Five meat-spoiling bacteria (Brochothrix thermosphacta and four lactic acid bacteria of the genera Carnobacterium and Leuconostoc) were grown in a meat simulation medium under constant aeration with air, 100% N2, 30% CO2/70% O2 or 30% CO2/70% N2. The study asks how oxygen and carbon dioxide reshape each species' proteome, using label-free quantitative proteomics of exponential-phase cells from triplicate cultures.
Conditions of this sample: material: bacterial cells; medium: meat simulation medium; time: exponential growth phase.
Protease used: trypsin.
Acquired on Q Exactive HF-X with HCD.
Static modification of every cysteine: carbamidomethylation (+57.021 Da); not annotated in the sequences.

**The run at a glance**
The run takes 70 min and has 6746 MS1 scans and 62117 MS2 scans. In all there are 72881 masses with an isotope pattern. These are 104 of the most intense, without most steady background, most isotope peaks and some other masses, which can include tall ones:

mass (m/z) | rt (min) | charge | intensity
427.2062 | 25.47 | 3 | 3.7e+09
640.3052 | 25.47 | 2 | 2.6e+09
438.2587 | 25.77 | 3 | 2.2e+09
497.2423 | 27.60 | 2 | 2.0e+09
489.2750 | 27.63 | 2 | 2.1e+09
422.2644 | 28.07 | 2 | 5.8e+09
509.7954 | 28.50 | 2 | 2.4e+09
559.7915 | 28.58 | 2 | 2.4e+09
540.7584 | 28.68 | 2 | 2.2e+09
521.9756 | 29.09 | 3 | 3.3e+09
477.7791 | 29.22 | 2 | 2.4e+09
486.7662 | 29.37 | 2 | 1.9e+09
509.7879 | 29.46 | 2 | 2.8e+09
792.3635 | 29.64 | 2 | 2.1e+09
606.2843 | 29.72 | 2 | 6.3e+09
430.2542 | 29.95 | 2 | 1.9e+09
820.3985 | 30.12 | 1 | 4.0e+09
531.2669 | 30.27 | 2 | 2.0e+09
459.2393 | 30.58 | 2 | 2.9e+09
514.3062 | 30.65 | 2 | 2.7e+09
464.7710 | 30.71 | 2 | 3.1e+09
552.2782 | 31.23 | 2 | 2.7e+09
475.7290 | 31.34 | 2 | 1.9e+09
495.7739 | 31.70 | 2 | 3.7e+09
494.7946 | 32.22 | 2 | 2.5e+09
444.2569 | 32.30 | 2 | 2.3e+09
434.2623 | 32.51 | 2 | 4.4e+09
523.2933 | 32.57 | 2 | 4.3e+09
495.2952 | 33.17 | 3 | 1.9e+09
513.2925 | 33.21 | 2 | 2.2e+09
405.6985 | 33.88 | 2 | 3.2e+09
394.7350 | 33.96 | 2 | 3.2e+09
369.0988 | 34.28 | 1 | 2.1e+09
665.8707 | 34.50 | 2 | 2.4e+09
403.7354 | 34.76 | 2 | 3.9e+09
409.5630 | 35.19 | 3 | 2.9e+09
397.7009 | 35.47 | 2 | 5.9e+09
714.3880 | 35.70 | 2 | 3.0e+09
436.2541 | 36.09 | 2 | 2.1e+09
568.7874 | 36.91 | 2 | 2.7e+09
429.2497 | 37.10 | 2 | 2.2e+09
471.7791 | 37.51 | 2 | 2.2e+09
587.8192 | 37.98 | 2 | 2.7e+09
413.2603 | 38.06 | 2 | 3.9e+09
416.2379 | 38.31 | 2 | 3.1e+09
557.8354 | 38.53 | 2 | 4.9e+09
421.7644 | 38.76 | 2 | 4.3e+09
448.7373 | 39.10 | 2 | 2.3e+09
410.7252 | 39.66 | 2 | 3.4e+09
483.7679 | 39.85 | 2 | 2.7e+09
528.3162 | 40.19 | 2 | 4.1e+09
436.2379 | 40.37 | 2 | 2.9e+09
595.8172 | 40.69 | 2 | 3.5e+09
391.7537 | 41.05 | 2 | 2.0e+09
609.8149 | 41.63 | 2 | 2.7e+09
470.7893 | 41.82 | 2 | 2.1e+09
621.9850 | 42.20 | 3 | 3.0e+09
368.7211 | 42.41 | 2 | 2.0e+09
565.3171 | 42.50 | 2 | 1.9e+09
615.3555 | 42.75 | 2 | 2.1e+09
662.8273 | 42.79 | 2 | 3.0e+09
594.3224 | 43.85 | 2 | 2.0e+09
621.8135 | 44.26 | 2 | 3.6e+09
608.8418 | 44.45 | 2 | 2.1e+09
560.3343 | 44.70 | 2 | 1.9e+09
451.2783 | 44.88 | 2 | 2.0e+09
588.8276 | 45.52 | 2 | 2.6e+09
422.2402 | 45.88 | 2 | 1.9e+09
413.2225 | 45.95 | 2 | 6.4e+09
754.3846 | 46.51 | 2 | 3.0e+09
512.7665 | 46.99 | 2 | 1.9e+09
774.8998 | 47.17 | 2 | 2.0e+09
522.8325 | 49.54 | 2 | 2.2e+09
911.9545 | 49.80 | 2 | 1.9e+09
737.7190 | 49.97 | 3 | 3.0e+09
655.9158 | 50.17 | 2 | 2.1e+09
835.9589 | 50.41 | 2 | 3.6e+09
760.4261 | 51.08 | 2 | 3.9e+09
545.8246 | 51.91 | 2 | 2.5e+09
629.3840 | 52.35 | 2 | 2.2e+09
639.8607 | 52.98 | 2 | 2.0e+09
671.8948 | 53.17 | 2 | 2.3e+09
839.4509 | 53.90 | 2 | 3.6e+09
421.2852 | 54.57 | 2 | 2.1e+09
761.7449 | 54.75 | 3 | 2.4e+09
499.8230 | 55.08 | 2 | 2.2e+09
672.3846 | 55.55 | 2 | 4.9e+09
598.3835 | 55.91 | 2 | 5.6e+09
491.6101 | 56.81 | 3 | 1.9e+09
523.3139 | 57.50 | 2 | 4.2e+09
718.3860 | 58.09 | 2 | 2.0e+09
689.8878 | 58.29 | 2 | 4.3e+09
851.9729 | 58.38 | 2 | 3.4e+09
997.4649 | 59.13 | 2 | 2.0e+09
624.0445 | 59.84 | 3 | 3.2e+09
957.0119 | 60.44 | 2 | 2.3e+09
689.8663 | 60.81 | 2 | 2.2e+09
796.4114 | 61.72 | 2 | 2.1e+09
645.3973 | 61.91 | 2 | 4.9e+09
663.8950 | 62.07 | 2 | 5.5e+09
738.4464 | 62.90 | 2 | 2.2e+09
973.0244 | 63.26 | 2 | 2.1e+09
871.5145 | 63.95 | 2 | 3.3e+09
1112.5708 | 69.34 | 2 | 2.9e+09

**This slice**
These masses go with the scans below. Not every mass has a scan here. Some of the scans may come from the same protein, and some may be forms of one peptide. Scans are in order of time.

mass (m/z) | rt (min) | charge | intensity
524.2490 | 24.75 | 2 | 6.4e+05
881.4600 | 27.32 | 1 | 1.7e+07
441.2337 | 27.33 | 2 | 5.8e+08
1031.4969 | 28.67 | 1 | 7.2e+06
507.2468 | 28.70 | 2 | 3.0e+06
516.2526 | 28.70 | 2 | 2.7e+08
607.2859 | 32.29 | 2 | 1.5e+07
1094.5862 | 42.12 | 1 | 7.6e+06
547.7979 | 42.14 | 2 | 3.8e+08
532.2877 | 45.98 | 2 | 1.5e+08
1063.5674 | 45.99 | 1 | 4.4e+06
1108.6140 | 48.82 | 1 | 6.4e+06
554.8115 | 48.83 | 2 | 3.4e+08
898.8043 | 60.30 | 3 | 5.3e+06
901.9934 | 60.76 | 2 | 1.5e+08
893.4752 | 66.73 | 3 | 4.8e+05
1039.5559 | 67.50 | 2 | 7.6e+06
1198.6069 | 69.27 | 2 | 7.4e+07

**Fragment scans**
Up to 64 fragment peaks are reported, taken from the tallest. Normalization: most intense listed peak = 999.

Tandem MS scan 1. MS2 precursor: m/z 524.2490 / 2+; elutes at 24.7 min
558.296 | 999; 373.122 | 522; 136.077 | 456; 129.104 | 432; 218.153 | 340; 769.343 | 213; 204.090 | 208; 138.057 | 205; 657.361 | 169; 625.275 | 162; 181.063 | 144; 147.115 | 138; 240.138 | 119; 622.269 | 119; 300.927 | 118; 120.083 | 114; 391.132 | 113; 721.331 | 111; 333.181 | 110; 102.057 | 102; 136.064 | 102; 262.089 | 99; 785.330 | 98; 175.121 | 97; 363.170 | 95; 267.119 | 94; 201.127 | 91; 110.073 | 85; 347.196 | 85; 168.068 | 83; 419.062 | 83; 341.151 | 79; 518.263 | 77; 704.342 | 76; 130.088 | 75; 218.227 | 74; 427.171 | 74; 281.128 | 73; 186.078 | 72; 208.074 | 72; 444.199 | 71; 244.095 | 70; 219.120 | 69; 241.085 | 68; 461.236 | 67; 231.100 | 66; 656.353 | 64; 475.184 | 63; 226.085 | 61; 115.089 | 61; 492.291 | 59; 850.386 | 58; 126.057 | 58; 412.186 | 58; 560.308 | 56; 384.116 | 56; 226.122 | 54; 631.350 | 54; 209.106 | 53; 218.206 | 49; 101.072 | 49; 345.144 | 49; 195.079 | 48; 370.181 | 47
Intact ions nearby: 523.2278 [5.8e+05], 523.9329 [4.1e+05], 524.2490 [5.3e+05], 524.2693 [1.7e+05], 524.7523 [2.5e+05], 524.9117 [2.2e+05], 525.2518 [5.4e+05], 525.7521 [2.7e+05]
Putative peptide: ENM[+15.9949]VPQDAK - 0.99
Ions assigned: 147.115 is y1 | 218.153 is y2 | 333.181 is y3 | 461.236 is y4 | 558.296 is y5 | 657.361 is y6 | 244.095 is b2 | 391.132 is b3 | 129.104 is y1-H2O | 130.088 is y1-NH3 | 201.127 is y2-NH3 | 226.085 is b2-H2O | 373.122 is b3-H2O | 102.057 is a1 | 341.151 is internal-PQD | 412.186 is internal-PQDA | 101.072 is immonium Q

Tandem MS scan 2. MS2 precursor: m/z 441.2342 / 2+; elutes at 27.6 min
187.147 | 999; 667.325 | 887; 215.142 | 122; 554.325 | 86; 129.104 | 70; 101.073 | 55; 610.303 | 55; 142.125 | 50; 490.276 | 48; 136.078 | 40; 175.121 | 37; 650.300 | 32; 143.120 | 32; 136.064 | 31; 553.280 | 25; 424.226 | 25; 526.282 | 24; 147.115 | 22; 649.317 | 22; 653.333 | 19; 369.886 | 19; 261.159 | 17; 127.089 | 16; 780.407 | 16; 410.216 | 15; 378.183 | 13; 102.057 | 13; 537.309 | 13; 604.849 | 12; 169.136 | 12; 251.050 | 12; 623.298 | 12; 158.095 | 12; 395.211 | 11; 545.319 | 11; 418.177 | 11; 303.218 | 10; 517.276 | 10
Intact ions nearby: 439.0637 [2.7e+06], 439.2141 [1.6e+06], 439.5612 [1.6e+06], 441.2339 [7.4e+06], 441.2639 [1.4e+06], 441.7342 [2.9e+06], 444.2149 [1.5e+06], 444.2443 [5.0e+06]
Putative peptide: TIGGGTYGR - 0.99
Ions assigned: 175.121 is y1 | 395.211 is y3 | 553.280 is y5 | 610.303 is y6 | 667.325 is y7 | 780.407 is y8 | 215.142 is b2 | 158.095 is y1-NH3 | 378.183 is y3-NH3 | 649.317 is y7-H2O | 650.300 is y7-NH3 | 187.147 is a2 | 136.078 is immonium Y

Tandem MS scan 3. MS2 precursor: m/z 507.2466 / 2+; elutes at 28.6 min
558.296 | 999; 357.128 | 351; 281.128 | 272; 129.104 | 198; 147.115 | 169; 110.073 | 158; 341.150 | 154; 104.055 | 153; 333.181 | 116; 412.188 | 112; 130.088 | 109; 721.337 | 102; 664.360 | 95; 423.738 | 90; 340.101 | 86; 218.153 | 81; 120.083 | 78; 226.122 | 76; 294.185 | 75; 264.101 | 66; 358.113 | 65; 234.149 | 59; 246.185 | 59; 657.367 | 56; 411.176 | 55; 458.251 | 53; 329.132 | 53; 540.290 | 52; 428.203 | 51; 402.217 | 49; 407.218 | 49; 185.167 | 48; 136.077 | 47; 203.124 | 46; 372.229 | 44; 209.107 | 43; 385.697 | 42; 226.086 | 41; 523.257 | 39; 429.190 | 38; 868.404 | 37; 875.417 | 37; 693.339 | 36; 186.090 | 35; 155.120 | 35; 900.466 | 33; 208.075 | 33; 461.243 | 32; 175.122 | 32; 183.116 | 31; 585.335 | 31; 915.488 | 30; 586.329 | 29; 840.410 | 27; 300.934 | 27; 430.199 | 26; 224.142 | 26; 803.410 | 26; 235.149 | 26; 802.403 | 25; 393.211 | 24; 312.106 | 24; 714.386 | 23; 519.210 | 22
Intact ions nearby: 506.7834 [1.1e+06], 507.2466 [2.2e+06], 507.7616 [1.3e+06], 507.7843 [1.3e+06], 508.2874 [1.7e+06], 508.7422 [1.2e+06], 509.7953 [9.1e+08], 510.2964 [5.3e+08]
Against scan 1, this peptide measures about 34.00 Da lighter. Shared peaks include scan 1's y1, y2, y3, y4, y5 and y6. Moved by the same mass: scan 1's b3 to 357.128.
Putative peptide: [-18.0106]-ENMVPQDAK - 0.75
Ions assigned: 147.115 is y1 | 218.153 is y2 | 333.181 is y3 | 461.243 is y4 | 558.296 is y5 | 657.367 is y6 | 226.086 is b2 | 357.128 is b3 | 129.104 is y1-H2O | 130.088 is y1-NH3 | 540.290 is y5-H2O | 208.075 is b2-H2O | 340.101 is b3-NH3 | 329.132 is a3 | 226.122 is internal-PQ | 341.150 is internal-PQD | 412.188 is internal-PQDA | 104.055 is immonium M

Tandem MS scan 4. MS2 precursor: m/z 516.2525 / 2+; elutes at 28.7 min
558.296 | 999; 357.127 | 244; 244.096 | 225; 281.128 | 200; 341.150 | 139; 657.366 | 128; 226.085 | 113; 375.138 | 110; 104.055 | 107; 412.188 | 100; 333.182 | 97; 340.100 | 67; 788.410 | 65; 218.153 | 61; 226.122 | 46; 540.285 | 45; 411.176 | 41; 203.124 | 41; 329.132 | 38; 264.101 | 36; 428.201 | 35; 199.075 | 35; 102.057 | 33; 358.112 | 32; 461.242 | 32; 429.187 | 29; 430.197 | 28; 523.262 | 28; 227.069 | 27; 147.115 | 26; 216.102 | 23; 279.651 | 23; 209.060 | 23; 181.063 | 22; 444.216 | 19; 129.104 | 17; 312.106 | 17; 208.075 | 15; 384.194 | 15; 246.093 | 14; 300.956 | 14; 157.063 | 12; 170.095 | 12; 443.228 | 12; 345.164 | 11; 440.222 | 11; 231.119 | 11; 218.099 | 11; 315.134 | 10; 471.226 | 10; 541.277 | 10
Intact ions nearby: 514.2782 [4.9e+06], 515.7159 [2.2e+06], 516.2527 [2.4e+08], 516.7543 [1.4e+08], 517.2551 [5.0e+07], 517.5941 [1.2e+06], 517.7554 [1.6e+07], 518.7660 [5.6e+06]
Relative to scan 1, this peptide measures about 15.99 Da lighter. Recurring here: that scan's b2, y1, y2, y3, y4, y5 and y6. Shifted by that mass: scan 1's b3 to 375.138.
Putative peptide: ENMVPQDAK - 0.99
Ions assigned: 147.115 is y1 | 218.153 is y2 | 333.182 is y3 | 461.242 is y4 | 558.296 is y5 | 279.651 is y5++ | 657.366 is y6 | 788.410 is y7 | 244.096 is b2 | 375.138 is b3 | 129.104 is y1-H2O | 443.228 is y4-H2O | 444.216 is y4-NH3 | 540.285 is y5-H2O | 226.085 is b2-H2O | 227.069 is b2-NH3 | 357.127 is b3-H2O | 358.112 is b3-NH3 | 102.057 is a1 | 216.102 is a2 | 203.124 is internal-MV-CO | 218.099 is internal-NM-CO | 226.122 is internal-PQ | 231.119 is internal-MV | 246.093 is internal-NM | 315.134 is internal-QDA | 341.150 is internal-PQD | 345.164 is internal-NMV | 412.188 is internal-PQDA | 440.222 is internal-VPQD | 104.055 is immonium M

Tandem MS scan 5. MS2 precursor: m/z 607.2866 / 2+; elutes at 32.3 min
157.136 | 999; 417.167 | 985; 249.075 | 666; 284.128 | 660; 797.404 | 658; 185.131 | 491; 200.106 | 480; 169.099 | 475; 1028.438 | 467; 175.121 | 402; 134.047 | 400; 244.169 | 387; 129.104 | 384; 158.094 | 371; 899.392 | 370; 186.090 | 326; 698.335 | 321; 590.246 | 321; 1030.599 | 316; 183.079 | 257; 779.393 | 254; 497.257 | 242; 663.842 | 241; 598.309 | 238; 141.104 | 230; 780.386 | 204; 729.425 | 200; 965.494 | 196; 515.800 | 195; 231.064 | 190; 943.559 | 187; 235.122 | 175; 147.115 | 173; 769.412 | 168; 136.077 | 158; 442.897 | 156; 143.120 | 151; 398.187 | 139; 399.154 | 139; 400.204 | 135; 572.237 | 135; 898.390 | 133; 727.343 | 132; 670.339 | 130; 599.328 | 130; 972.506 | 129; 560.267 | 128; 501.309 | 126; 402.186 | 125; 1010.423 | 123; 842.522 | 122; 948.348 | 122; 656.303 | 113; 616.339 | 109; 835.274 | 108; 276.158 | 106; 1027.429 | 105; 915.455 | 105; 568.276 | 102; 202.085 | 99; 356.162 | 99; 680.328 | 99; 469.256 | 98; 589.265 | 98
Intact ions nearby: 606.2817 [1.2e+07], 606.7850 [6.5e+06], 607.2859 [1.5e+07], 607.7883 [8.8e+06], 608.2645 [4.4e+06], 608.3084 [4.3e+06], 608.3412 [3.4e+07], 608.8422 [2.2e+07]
Putative peptide: AQTPHYVPADD - 0.99
Ions assigned: 134.047 is y1 | 249.075 is y2 | 417.167 is y4 | 200.106 is b2 | 698.335 is b6 | 797.404 is b7 | 965.494 is b9 | 231.064 is y2-H2O | 399.154 is y4-H2O | 183.079 is b2-NH3 | 284.128 is b3-NH3 | 680.328 is b6-H2O | 779.393 is b7-H2O | 670.339 is a6 | 769.412 is a7 | 398.187 is internal-PHY | 400.204 is internal-HYV | 497.257 is internal-PHYV | 136.077 is immonium Y

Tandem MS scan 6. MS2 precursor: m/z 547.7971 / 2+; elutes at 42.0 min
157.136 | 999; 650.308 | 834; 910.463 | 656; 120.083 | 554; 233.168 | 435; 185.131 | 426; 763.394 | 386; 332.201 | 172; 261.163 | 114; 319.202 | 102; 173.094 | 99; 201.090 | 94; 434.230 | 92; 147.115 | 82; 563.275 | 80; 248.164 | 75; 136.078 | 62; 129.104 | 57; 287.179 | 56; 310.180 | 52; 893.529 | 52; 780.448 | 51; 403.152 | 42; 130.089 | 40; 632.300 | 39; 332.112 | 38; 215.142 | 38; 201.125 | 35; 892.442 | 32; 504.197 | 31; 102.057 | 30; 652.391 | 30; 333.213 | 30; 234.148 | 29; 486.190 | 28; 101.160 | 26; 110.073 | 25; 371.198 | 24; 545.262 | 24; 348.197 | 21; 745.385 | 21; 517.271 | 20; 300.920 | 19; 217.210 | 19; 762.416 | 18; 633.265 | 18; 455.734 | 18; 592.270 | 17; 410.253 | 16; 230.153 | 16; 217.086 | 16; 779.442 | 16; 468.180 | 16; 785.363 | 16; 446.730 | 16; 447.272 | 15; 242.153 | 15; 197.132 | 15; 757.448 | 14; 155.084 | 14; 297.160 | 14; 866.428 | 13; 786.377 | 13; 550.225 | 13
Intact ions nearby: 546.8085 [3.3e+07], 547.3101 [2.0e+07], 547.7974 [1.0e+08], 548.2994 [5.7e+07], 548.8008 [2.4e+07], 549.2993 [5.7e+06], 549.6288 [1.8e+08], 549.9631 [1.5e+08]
Putative peptide: AIFISEDATK - 0.99
Ions assigned: 147.115 is y1 | 248.164 is y2 | 319.202 is y3 | 434.230 is y4 | 563.275 is y5 | 650.308 is y6 | 763.394 is y7 | 910.463 is y8 | 455.734 is y8++ | 185.131 is b2 | 332.201 is b3 | 129.104 is y1-H2O | 130.089 is y1-NH3 | 230.153 is y2-H2O | 545.262 is y5-H2O | 632.300 is y6-H2O | 745.385 is y7-H2O | 446.730 is y8-H2O++ | 157.136 is a2 | 155.084 is internal-AT-H2O | 173.094 is internal-AT | 201.125 is internal-IS | 217.086 is internal-SE | 233.168 is internal-IF-CO | 261.163 is internal-IF | 332.112 is internal-SED | 348.197 is internal-FIS | 403.152 is internal-SEDA | 102.057 is immonium E | 120.083 is immonium F

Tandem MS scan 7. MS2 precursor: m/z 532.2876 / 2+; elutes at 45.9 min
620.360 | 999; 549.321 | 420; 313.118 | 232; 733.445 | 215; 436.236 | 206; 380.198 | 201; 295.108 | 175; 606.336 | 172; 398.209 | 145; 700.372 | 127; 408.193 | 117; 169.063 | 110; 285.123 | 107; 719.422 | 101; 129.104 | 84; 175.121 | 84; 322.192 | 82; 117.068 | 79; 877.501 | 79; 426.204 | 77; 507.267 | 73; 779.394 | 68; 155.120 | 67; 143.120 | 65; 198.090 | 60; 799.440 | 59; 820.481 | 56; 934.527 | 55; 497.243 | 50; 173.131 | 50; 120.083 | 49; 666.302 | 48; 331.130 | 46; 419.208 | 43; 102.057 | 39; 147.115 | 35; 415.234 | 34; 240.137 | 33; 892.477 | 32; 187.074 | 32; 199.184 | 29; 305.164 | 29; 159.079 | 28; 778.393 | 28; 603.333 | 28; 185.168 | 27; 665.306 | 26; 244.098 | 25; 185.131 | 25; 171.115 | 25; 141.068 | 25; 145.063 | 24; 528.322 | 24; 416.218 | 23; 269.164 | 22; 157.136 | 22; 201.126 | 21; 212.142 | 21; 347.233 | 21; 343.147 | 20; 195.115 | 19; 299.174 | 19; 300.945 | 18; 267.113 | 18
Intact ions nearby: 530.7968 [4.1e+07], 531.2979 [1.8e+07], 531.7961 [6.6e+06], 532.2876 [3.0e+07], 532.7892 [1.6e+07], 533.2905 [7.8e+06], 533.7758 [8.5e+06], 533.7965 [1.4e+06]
Putative peptide: EGGSIALNFR - 0.99
Ions assigned: 175.121 is y1 | 322.192 is y2 | 436.236 is y3 | 549.321 is y4 | 620.360 is y5 | 733.445 is y6 | 820.481 is y7 | 877.501 is y8 | 934.527 is y9 | 187.074 is b2 | 244.098 is b3 | 331.130 is b4 | 305.164 is y2-NH3 | 419.208 is y3-NH3 | 603.333 is y5-NH3 | 169.063 is b2-H2O | 313.118 is b4-H2O | 426.204 is b5-H2O | 497.243 is b6-H2O | 102.057 is a1 | 159.079 is a2 | 117.068 is internal-GS-CO | 145.063 is internal-GS | 157.136 is internal-IA-CO | 173.131 is internal-SI-CO | 185.131 is internal-IA | 201.126 is internal-SI | 299.174 is internal-ALN | 120.083 is immonium F

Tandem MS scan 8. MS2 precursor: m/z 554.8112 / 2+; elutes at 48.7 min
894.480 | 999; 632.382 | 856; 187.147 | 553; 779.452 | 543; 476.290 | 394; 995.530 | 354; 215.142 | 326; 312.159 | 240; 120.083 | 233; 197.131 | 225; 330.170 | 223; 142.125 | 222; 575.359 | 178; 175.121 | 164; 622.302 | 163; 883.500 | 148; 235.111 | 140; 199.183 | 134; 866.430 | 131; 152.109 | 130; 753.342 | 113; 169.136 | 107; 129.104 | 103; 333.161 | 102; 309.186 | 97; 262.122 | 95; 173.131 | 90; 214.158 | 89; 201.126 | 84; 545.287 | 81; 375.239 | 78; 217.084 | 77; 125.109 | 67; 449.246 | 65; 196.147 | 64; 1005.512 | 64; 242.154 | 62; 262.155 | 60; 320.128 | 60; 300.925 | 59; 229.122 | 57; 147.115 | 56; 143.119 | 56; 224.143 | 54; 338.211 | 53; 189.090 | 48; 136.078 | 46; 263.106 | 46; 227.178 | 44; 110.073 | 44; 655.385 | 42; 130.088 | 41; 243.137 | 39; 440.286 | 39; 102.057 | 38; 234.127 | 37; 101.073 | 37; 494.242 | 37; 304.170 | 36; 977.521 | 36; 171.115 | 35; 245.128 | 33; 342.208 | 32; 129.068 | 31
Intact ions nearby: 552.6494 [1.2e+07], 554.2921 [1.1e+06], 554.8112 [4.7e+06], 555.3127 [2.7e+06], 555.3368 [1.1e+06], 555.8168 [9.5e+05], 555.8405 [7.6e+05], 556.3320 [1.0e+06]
Putative peptide: LTDFGVTLSR - 0.99
Ions assigned: 175.121 is y1 | 262.155 is y2 | 375.239 is y3 | 476.290 is y4 | 575.359 is y5 | 632.382 is y6 | 779.452 is y7 | 894.480 is y8 | 995.530 is y9 | 215.142 is b2 | 330.170 is b3 | 245.128 is y2-NH3 | 977.521 is y9-H2O | 197.131 is b2-H2O | 312.159 is b3-H2O | 187.147 is a2 | 173.131 is internal-VT-CO | 189.090 is internal-TD-CO | 201.126 is internal-VT | 217.084 is internal-TD | 235.111 is internal-DF-CO | 263.106 is internal-DF | 304.170 is internal-FGV | 320.128 is internal-DFG | 120.083 is immonium F
Another precursor seems to contribute: QLLMGAGFDR (2+, m/z 554.29): 242.154 is b2 | 494.242 is y4 | 622.302 is y6 | 753.342 is y7 | 866.430 is y8

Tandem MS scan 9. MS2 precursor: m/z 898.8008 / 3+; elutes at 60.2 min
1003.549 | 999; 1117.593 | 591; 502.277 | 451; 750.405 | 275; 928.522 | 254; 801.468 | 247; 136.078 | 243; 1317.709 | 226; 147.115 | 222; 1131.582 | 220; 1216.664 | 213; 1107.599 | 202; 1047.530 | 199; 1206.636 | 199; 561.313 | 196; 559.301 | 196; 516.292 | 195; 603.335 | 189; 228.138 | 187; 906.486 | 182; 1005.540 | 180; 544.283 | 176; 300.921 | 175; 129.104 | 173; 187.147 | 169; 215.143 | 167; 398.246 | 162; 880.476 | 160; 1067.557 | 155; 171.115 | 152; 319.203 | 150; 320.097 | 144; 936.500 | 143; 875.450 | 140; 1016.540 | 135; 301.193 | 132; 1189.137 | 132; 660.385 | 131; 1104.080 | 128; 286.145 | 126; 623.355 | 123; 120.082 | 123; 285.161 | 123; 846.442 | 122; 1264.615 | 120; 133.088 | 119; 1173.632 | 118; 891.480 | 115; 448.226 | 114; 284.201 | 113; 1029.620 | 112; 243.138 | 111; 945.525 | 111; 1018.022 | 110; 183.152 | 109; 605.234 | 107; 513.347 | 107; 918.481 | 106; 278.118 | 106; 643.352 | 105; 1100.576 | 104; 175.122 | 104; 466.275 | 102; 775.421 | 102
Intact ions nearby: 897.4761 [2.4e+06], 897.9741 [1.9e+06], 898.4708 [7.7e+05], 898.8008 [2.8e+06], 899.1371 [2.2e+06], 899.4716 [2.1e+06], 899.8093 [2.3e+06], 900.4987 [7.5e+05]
Putative peptide: LGLNYVDAVM[+15.9949]GDLTVNPGVFHFTAK - 0.99
Ions assigned: 147.115 is y1 | 319.203 is y3 | 466.275 is y4 | 603.335 is y5 | 750.405 is y6 | 906.486 is y8 | 1003.549 is y9 | 502.277 is y9++ | 1117.593 is y10 | 559.301 is y10++ | 1216.664 is y11 | 1317.709 is y12 | 875.450 is y16++ | 1018.022 is y19++ | 1067.557 is y20++ | 171.115 is b2 | 284.201 is b3 | 398.246 is b4 | 561.313 is b5 | 660.385 is b6 | 846.442 is b8 | 945.525 is b9 | 1264.615 is b12 | 129.104 is y1-H2O | 301.193 is y3-H2O | 1100.576 is y10-NH3 | 544.283 is b5-NH3 | 643.352 is b6-NH3 | 187.147 is internal-LT-CO | 215.143 is internal-LT | 228.138 is internal-LN | 278.118 is internal-NY | 285.161 is internal-GLN | 286.145 is internal-VDA | 320.097 is internal-M[+15.9949]GD | 448.226 is internal-GLNY | 120.082 is immonium F | 136.078 is immonium Y

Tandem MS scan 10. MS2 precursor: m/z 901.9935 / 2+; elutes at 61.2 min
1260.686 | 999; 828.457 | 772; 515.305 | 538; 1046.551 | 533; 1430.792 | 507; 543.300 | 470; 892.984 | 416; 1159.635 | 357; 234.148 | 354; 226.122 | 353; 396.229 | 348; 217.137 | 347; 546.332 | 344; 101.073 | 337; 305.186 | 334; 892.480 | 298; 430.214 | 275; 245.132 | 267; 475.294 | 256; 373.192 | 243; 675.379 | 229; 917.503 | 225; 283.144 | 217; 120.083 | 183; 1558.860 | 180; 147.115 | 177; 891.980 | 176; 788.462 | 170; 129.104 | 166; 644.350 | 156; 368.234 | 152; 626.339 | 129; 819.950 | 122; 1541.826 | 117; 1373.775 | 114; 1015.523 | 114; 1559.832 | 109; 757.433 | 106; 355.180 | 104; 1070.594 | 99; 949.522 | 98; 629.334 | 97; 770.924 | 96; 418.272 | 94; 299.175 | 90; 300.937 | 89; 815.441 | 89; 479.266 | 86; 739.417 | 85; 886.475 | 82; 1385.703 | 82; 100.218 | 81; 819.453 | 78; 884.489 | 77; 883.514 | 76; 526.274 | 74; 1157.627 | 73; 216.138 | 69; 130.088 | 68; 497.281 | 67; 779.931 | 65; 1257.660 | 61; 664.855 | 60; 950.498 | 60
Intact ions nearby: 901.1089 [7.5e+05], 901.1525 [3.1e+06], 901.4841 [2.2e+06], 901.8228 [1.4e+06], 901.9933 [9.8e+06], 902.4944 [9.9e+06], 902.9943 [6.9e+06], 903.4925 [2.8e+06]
Putative peptide: FPQGITIEEIEAGLASK - 0.99
Ions assigned: 147.115 is y1 | 234.148 is y2 | 305.186 is y3 | 418.272 is y4 | 475.294 is y5 | 546.332 is y6 | 675.379 is y7 | 788.462 is y8 | 917.503 is y9 | 1046.551 is y10 | 1159.635 is y11 | 1260.686 is y12 | 1373.775 is y13 | 1430.792 is y14 | 1558.860 is y15 | 779.931 is y15++ | 828.457 is y16++ | 245.132 is b2 | 373.192 is b3 | 430.214 is b4 | 543.300 is b5 | 644.350 is b6 | 757.433 is b7 | 886.475 is b8 | 1015.523 is b9 | 1257.660 is b11 | 1385.703 is b13 | 129.104 is y1-H2O | 130.088 is y1-NH3 | 216.138 is y2-H2O | 1541.826 is y15-NH3 | 770.924 is y15-H2O++ | 819.453 is y16-H2O++ | 819.950 is y16-NH3++ | 355.180 is b3-H2O | 526.274 is b5-NH3 | 626.339 is b6-H2O | 739.417 is b7-H2O | 217.137 is a2 | 515.305 is a5 | 892.984 is parent-H2O++ | 226.122 is internal-PQ | 283.144 is internal-PQG | 299.175 is internal-QGI | 396.229 is internal-PQGI | 497.281 is internal-PQGIT | 101.073 is immonium Q | 120.083 is immonium F

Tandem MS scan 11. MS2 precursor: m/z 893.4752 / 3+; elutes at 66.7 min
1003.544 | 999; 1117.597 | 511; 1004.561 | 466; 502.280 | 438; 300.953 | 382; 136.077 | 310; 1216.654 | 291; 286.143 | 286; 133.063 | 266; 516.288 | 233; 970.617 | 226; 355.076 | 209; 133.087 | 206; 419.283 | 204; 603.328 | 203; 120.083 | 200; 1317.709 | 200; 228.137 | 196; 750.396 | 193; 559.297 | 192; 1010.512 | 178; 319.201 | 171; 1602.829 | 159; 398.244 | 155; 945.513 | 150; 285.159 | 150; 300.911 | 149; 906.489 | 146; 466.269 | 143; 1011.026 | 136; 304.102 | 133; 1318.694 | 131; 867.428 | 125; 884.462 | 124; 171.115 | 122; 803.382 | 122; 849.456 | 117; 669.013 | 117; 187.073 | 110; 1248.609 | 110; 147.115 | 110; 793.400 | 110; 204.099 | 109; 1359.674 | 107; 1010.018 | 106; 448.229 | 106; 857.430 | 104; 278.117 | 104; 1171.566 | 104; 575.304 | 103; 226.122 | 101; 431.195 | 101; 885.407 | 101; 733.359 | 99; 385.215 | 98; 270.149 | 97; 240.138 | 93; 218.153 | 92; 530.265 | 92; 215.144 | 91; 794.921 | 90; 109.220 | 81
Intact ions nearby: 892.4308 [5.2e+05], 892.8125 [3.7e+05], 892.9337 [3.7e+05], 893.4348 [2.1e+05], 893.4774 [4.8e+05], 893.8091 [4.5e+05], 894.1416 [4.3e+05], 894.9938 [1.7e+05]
Compared with scan 9, this peptide measures about 15.98 Da lighter. Shared peaks include scan 9's y6, y8, y9, y9++, y10, y10++, y11 and y12. Shifted by that mass, divided by the ion's charge: scan 9's y19++ to 1010.018.
Putative peptide: LGLNYVDAVMGDLTVNPGVFHFTAK - 0.98
Ions assigned: 147.115 is y1 | 218.153 is y2 | 319.201 is y3 | 466.269 is y4 | 603.328 is y5 | 750.396 is y6 | 849.456 is y7 | 906.489 is y8 | 1003.544 is y9 | 502.280 is y9++ | 1117.597 is y10 | 559.297 is y10++ | 1216.654 is y11 | 1317.709 is y12 | 1602.829 is y15 | 867.428 is y16++ | 1010.018 is y19++ | 171.115 is b2 | 398.244 is b4 | 945.513 is b9 | 1248.609 is b12 | 733.359 is y6-NH3 | 793.400 is y15-NH3++ | 187.073 is internal-DA | 228.137 is internal-LN | 278.117 is internal-NY | 285.159 is internal-GLN | 286.143 is internal-VDA | 304.102 is internal-MGD | 120.083 is immonium F | 136.077 is immonium Y | 1010.512 is y19++ M+1

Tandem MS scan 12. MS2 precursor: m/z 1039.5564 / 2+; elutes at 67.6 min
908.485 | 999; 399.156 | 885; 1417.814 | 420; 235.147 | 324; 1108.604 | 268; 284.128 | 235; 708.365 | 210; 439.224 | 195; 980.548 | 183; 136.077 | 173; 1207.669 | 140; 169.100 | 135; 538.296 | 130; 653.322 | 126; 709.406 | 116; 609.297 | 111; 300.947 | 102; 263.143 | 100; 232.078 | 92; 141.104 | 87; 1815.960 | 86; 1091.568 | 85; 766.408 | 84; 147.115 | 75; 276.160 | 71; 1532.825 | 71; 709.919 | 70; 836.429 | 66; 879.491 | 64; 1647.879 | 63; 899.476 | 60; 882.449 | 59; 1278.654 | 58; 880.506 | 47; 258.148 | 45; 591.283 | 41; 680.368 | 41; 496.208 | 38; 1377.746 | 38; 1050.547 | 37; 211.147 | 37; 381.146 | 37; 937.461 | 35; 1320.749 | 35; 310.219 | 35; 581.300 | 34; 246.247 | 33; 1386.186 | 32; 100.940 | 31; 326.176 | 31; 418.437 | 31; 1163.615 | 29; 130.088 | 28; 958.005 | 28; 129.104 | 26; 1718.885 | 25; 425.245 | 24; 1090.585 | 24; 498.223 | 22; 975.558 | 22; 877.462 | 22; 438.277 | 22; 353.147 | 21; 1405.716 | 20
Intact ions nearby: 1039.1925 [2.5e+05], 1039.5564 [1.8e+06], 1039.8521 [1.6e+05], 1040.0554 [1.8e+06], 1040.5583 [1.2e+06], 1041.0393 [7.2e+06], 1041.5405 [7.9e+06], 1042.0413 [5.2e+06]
Putative peptide: YVPADDPLVQTLLDVYEK - 0.99
Ions assigned: 147.115 is y1 | 276.160 is y2 | 439.224 is y3 | 538.296 is y4 | 653.322 is y5 | 766.408 is y6 | 879.491 is y7 | 980.548 is y8 | 1108.604 is y9 | 1207.669 is y10 | 1320.749 is y11 | 1417.814 is y12 | 709.406 is y12++ | 1532.825 is y13 | 1647.879 is y14 | 1718.885 is y15 | 1815.960 is y16 | 908.485 is y16++ | 958.005 is y17++ | 263.143 is b2 | 129.104 is y1-H2O | 130.088 is y1-NH3 | 258.148 is y2-H2O | 1090.585 is y9-H2O | 1091.568 is y9-NH3 | 899.476 is y16-H2O++ | 235.147 is a2 | 141.104 is internal-PA-CO | 169.100 is internal-PA | 211.147 is internal-PL | 284.128 is internal-PAD | 310.219 is internal-PLV | 326.176 is internal-DPL | 399.156 is internal-PADD | 425.245 is internal-DPLV | 438.277 is internal-PLVQ | 496.208 is internal-PADDP | 609.297 is internal-PADDPL | 136.077 is immonium Y

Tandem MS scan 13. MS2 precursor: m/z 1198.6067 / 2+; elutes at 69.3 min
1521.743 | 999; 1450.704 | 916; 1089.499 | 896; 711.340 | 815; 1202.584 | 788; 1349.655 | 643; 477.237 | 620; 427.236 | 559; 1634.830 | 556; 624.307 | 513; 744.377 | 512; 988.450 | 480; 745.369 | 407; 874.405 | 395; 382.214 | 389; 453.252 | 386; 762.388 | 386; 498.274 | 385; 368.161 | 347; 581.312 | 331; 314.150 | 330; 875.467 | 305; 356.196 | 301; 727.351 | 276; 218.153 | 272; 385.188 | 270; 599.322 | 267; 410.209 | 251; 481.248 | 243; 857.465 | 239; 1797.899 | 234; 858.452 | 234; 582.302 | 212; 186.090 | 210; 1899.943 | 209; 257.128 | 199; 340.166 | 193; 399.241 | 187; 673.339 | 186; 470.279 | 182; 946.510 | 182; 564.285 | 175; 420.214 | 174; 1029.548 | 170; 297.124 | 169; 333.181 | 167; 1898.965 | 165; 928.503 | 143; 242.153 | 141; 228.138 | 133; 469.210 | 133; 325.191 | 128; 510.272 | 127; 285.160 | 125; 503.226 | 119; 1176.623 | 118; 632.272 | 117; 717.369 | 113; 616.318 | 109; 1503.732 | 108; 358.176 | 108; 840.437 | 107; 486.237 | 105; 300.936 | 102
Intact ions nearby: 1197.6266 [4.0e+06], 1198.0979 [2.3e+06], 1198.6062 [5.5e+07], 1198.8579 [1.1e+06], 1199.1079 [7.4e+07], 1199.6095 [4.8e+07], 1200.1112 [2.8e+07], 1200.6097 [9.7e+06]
Putative peptide: AGINAATYLATFLTNYSFGSDAK - 0.99
Ions assigned: 218.153 is y2 | 333.181 is y3 | 420.214 is y4 | 477.237 is y5 | 624.307 is y6 | 711.340 is y7 | 874.405 is y8 | 988.450 is y9 | 1089.499 is y10 | 1202.584 is y11 | 1349.655 is y12 | 1450.704 is y13 | 1521.743 is y14 | 1634.830 is y15 | 1797.899 is y16 | 242.153 is b3 | 356.196 is b4 | 427.236 is b5 | 498.274 is b6 | 599.322 is b7 | 762.388 is b8 | 875.467 is b9 | 946.510 is b10 | 1503.732 is y14-H2O | 410.209 is b5-NH3 | 481.248 is b6-NH3 | 581.312 is b7-H2O | 582.302 is b7-NH3 | 744.377 is b8-H2O | 857.465 is b9-H2O | 858.452 is b9-NH3 | 928.503 is b10-H2O | 1029.548 is b11-H2O | 1176.623 is b12-H2O | 399.241 is a5 | 470.279 is a6 | 186.090 is internal-NA | 228.138 is internal-IN | 257.128 is internal-NAA | 285.160 is internal-GIN | 358.176 is internal-NAAT

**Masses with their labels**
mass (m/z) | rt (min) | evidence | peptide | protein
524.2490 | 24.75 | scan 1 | ENM[+15.9949]VPQDAK | Dipeptidase PepV (A0A2R8A2F6)
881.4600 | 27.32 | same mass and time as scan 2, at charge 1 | TIGGGTYGR | Dipeptidase PepV (A0A2R8A2F6)
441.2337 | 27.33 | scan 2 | TIGGGTYGR | Dipeptidase PepV (A0A2R8A2F6)
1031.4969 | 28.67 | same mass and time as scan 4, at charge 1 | ENMVPQDAK | Dipeptidase PepV (A0A2R8A2F6)
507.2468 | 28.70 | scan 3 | [-18.0106]-ENMVPQDAK (uncertain) | Dipeptidase PepV (A0A2R8A2F6), if the peptide is right
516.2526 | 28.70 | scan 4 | ENMVPQDAK | Dipeptidase PepV (A0A2R8A2F6)
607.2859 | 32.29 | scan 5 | AQTPHYVPADD | Dipeptidase PepV (A0A2R8A2F6)
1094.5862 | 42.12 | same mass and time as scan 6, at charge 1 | AIFISEDATK | Dipeptidase PepV (A0A2R8A2F6)
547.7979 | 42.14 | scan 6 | AIFISEDATK | Dipeptidase PepV (A0A2R8A2F6)
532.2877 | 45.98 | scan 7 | EGGSIALNFR | Dipeptidase PepV (A0A2R8A2F6)
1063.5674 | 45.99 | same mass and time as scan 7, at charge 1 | EGGSIALNFR | Dipeptidase PepV (A0A2R8A2F6)
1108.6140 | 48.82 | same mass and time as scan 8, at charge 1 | LTDFGVTLSR | Dipeptidase PepV (A0A2R8A2F6)
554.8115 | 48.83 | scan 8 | LTDFGVTLSR | Dipeptidase PepV (A0A2R8A2F6)
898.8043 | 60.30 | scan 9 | LGLNYVDAVM[+15.9949]GDLTVNPGVFHFTAK | Dipeptidase PepV (A0A2R8A2F6)
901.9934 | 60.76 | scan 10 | FPQGITIEEIEAGLASK | Dipeptidase PepV (A0A2R8A2F6)
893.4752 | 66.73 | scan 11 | LGLNYVDAVMGDLTVNPGVFHFTAK | Dipeptidase PepV (A0A2R8A2F6)
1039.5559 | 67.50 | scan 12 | YVPADDPLVQTLLDVYEK | Dipeptidase PepV (A0A2R8A2F6)
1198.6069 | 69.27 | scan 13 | AGINAATYLATFLTNYSFGSDAK | Dipeptidase PepV (A0A2R8A2F6)

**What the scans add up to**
- Scans 1, 2, 4, 5, 6, 7, 8, 9, 10, 11, 12 and 13: 10 peptides of Dipeptidase PepV (CKN69_13110, A0A2R8A2F6). These scans cover residues 215-233, 274-296, 315-376, 379-401 and 411-419 of its 469 residues. Scan 3 may belong here too.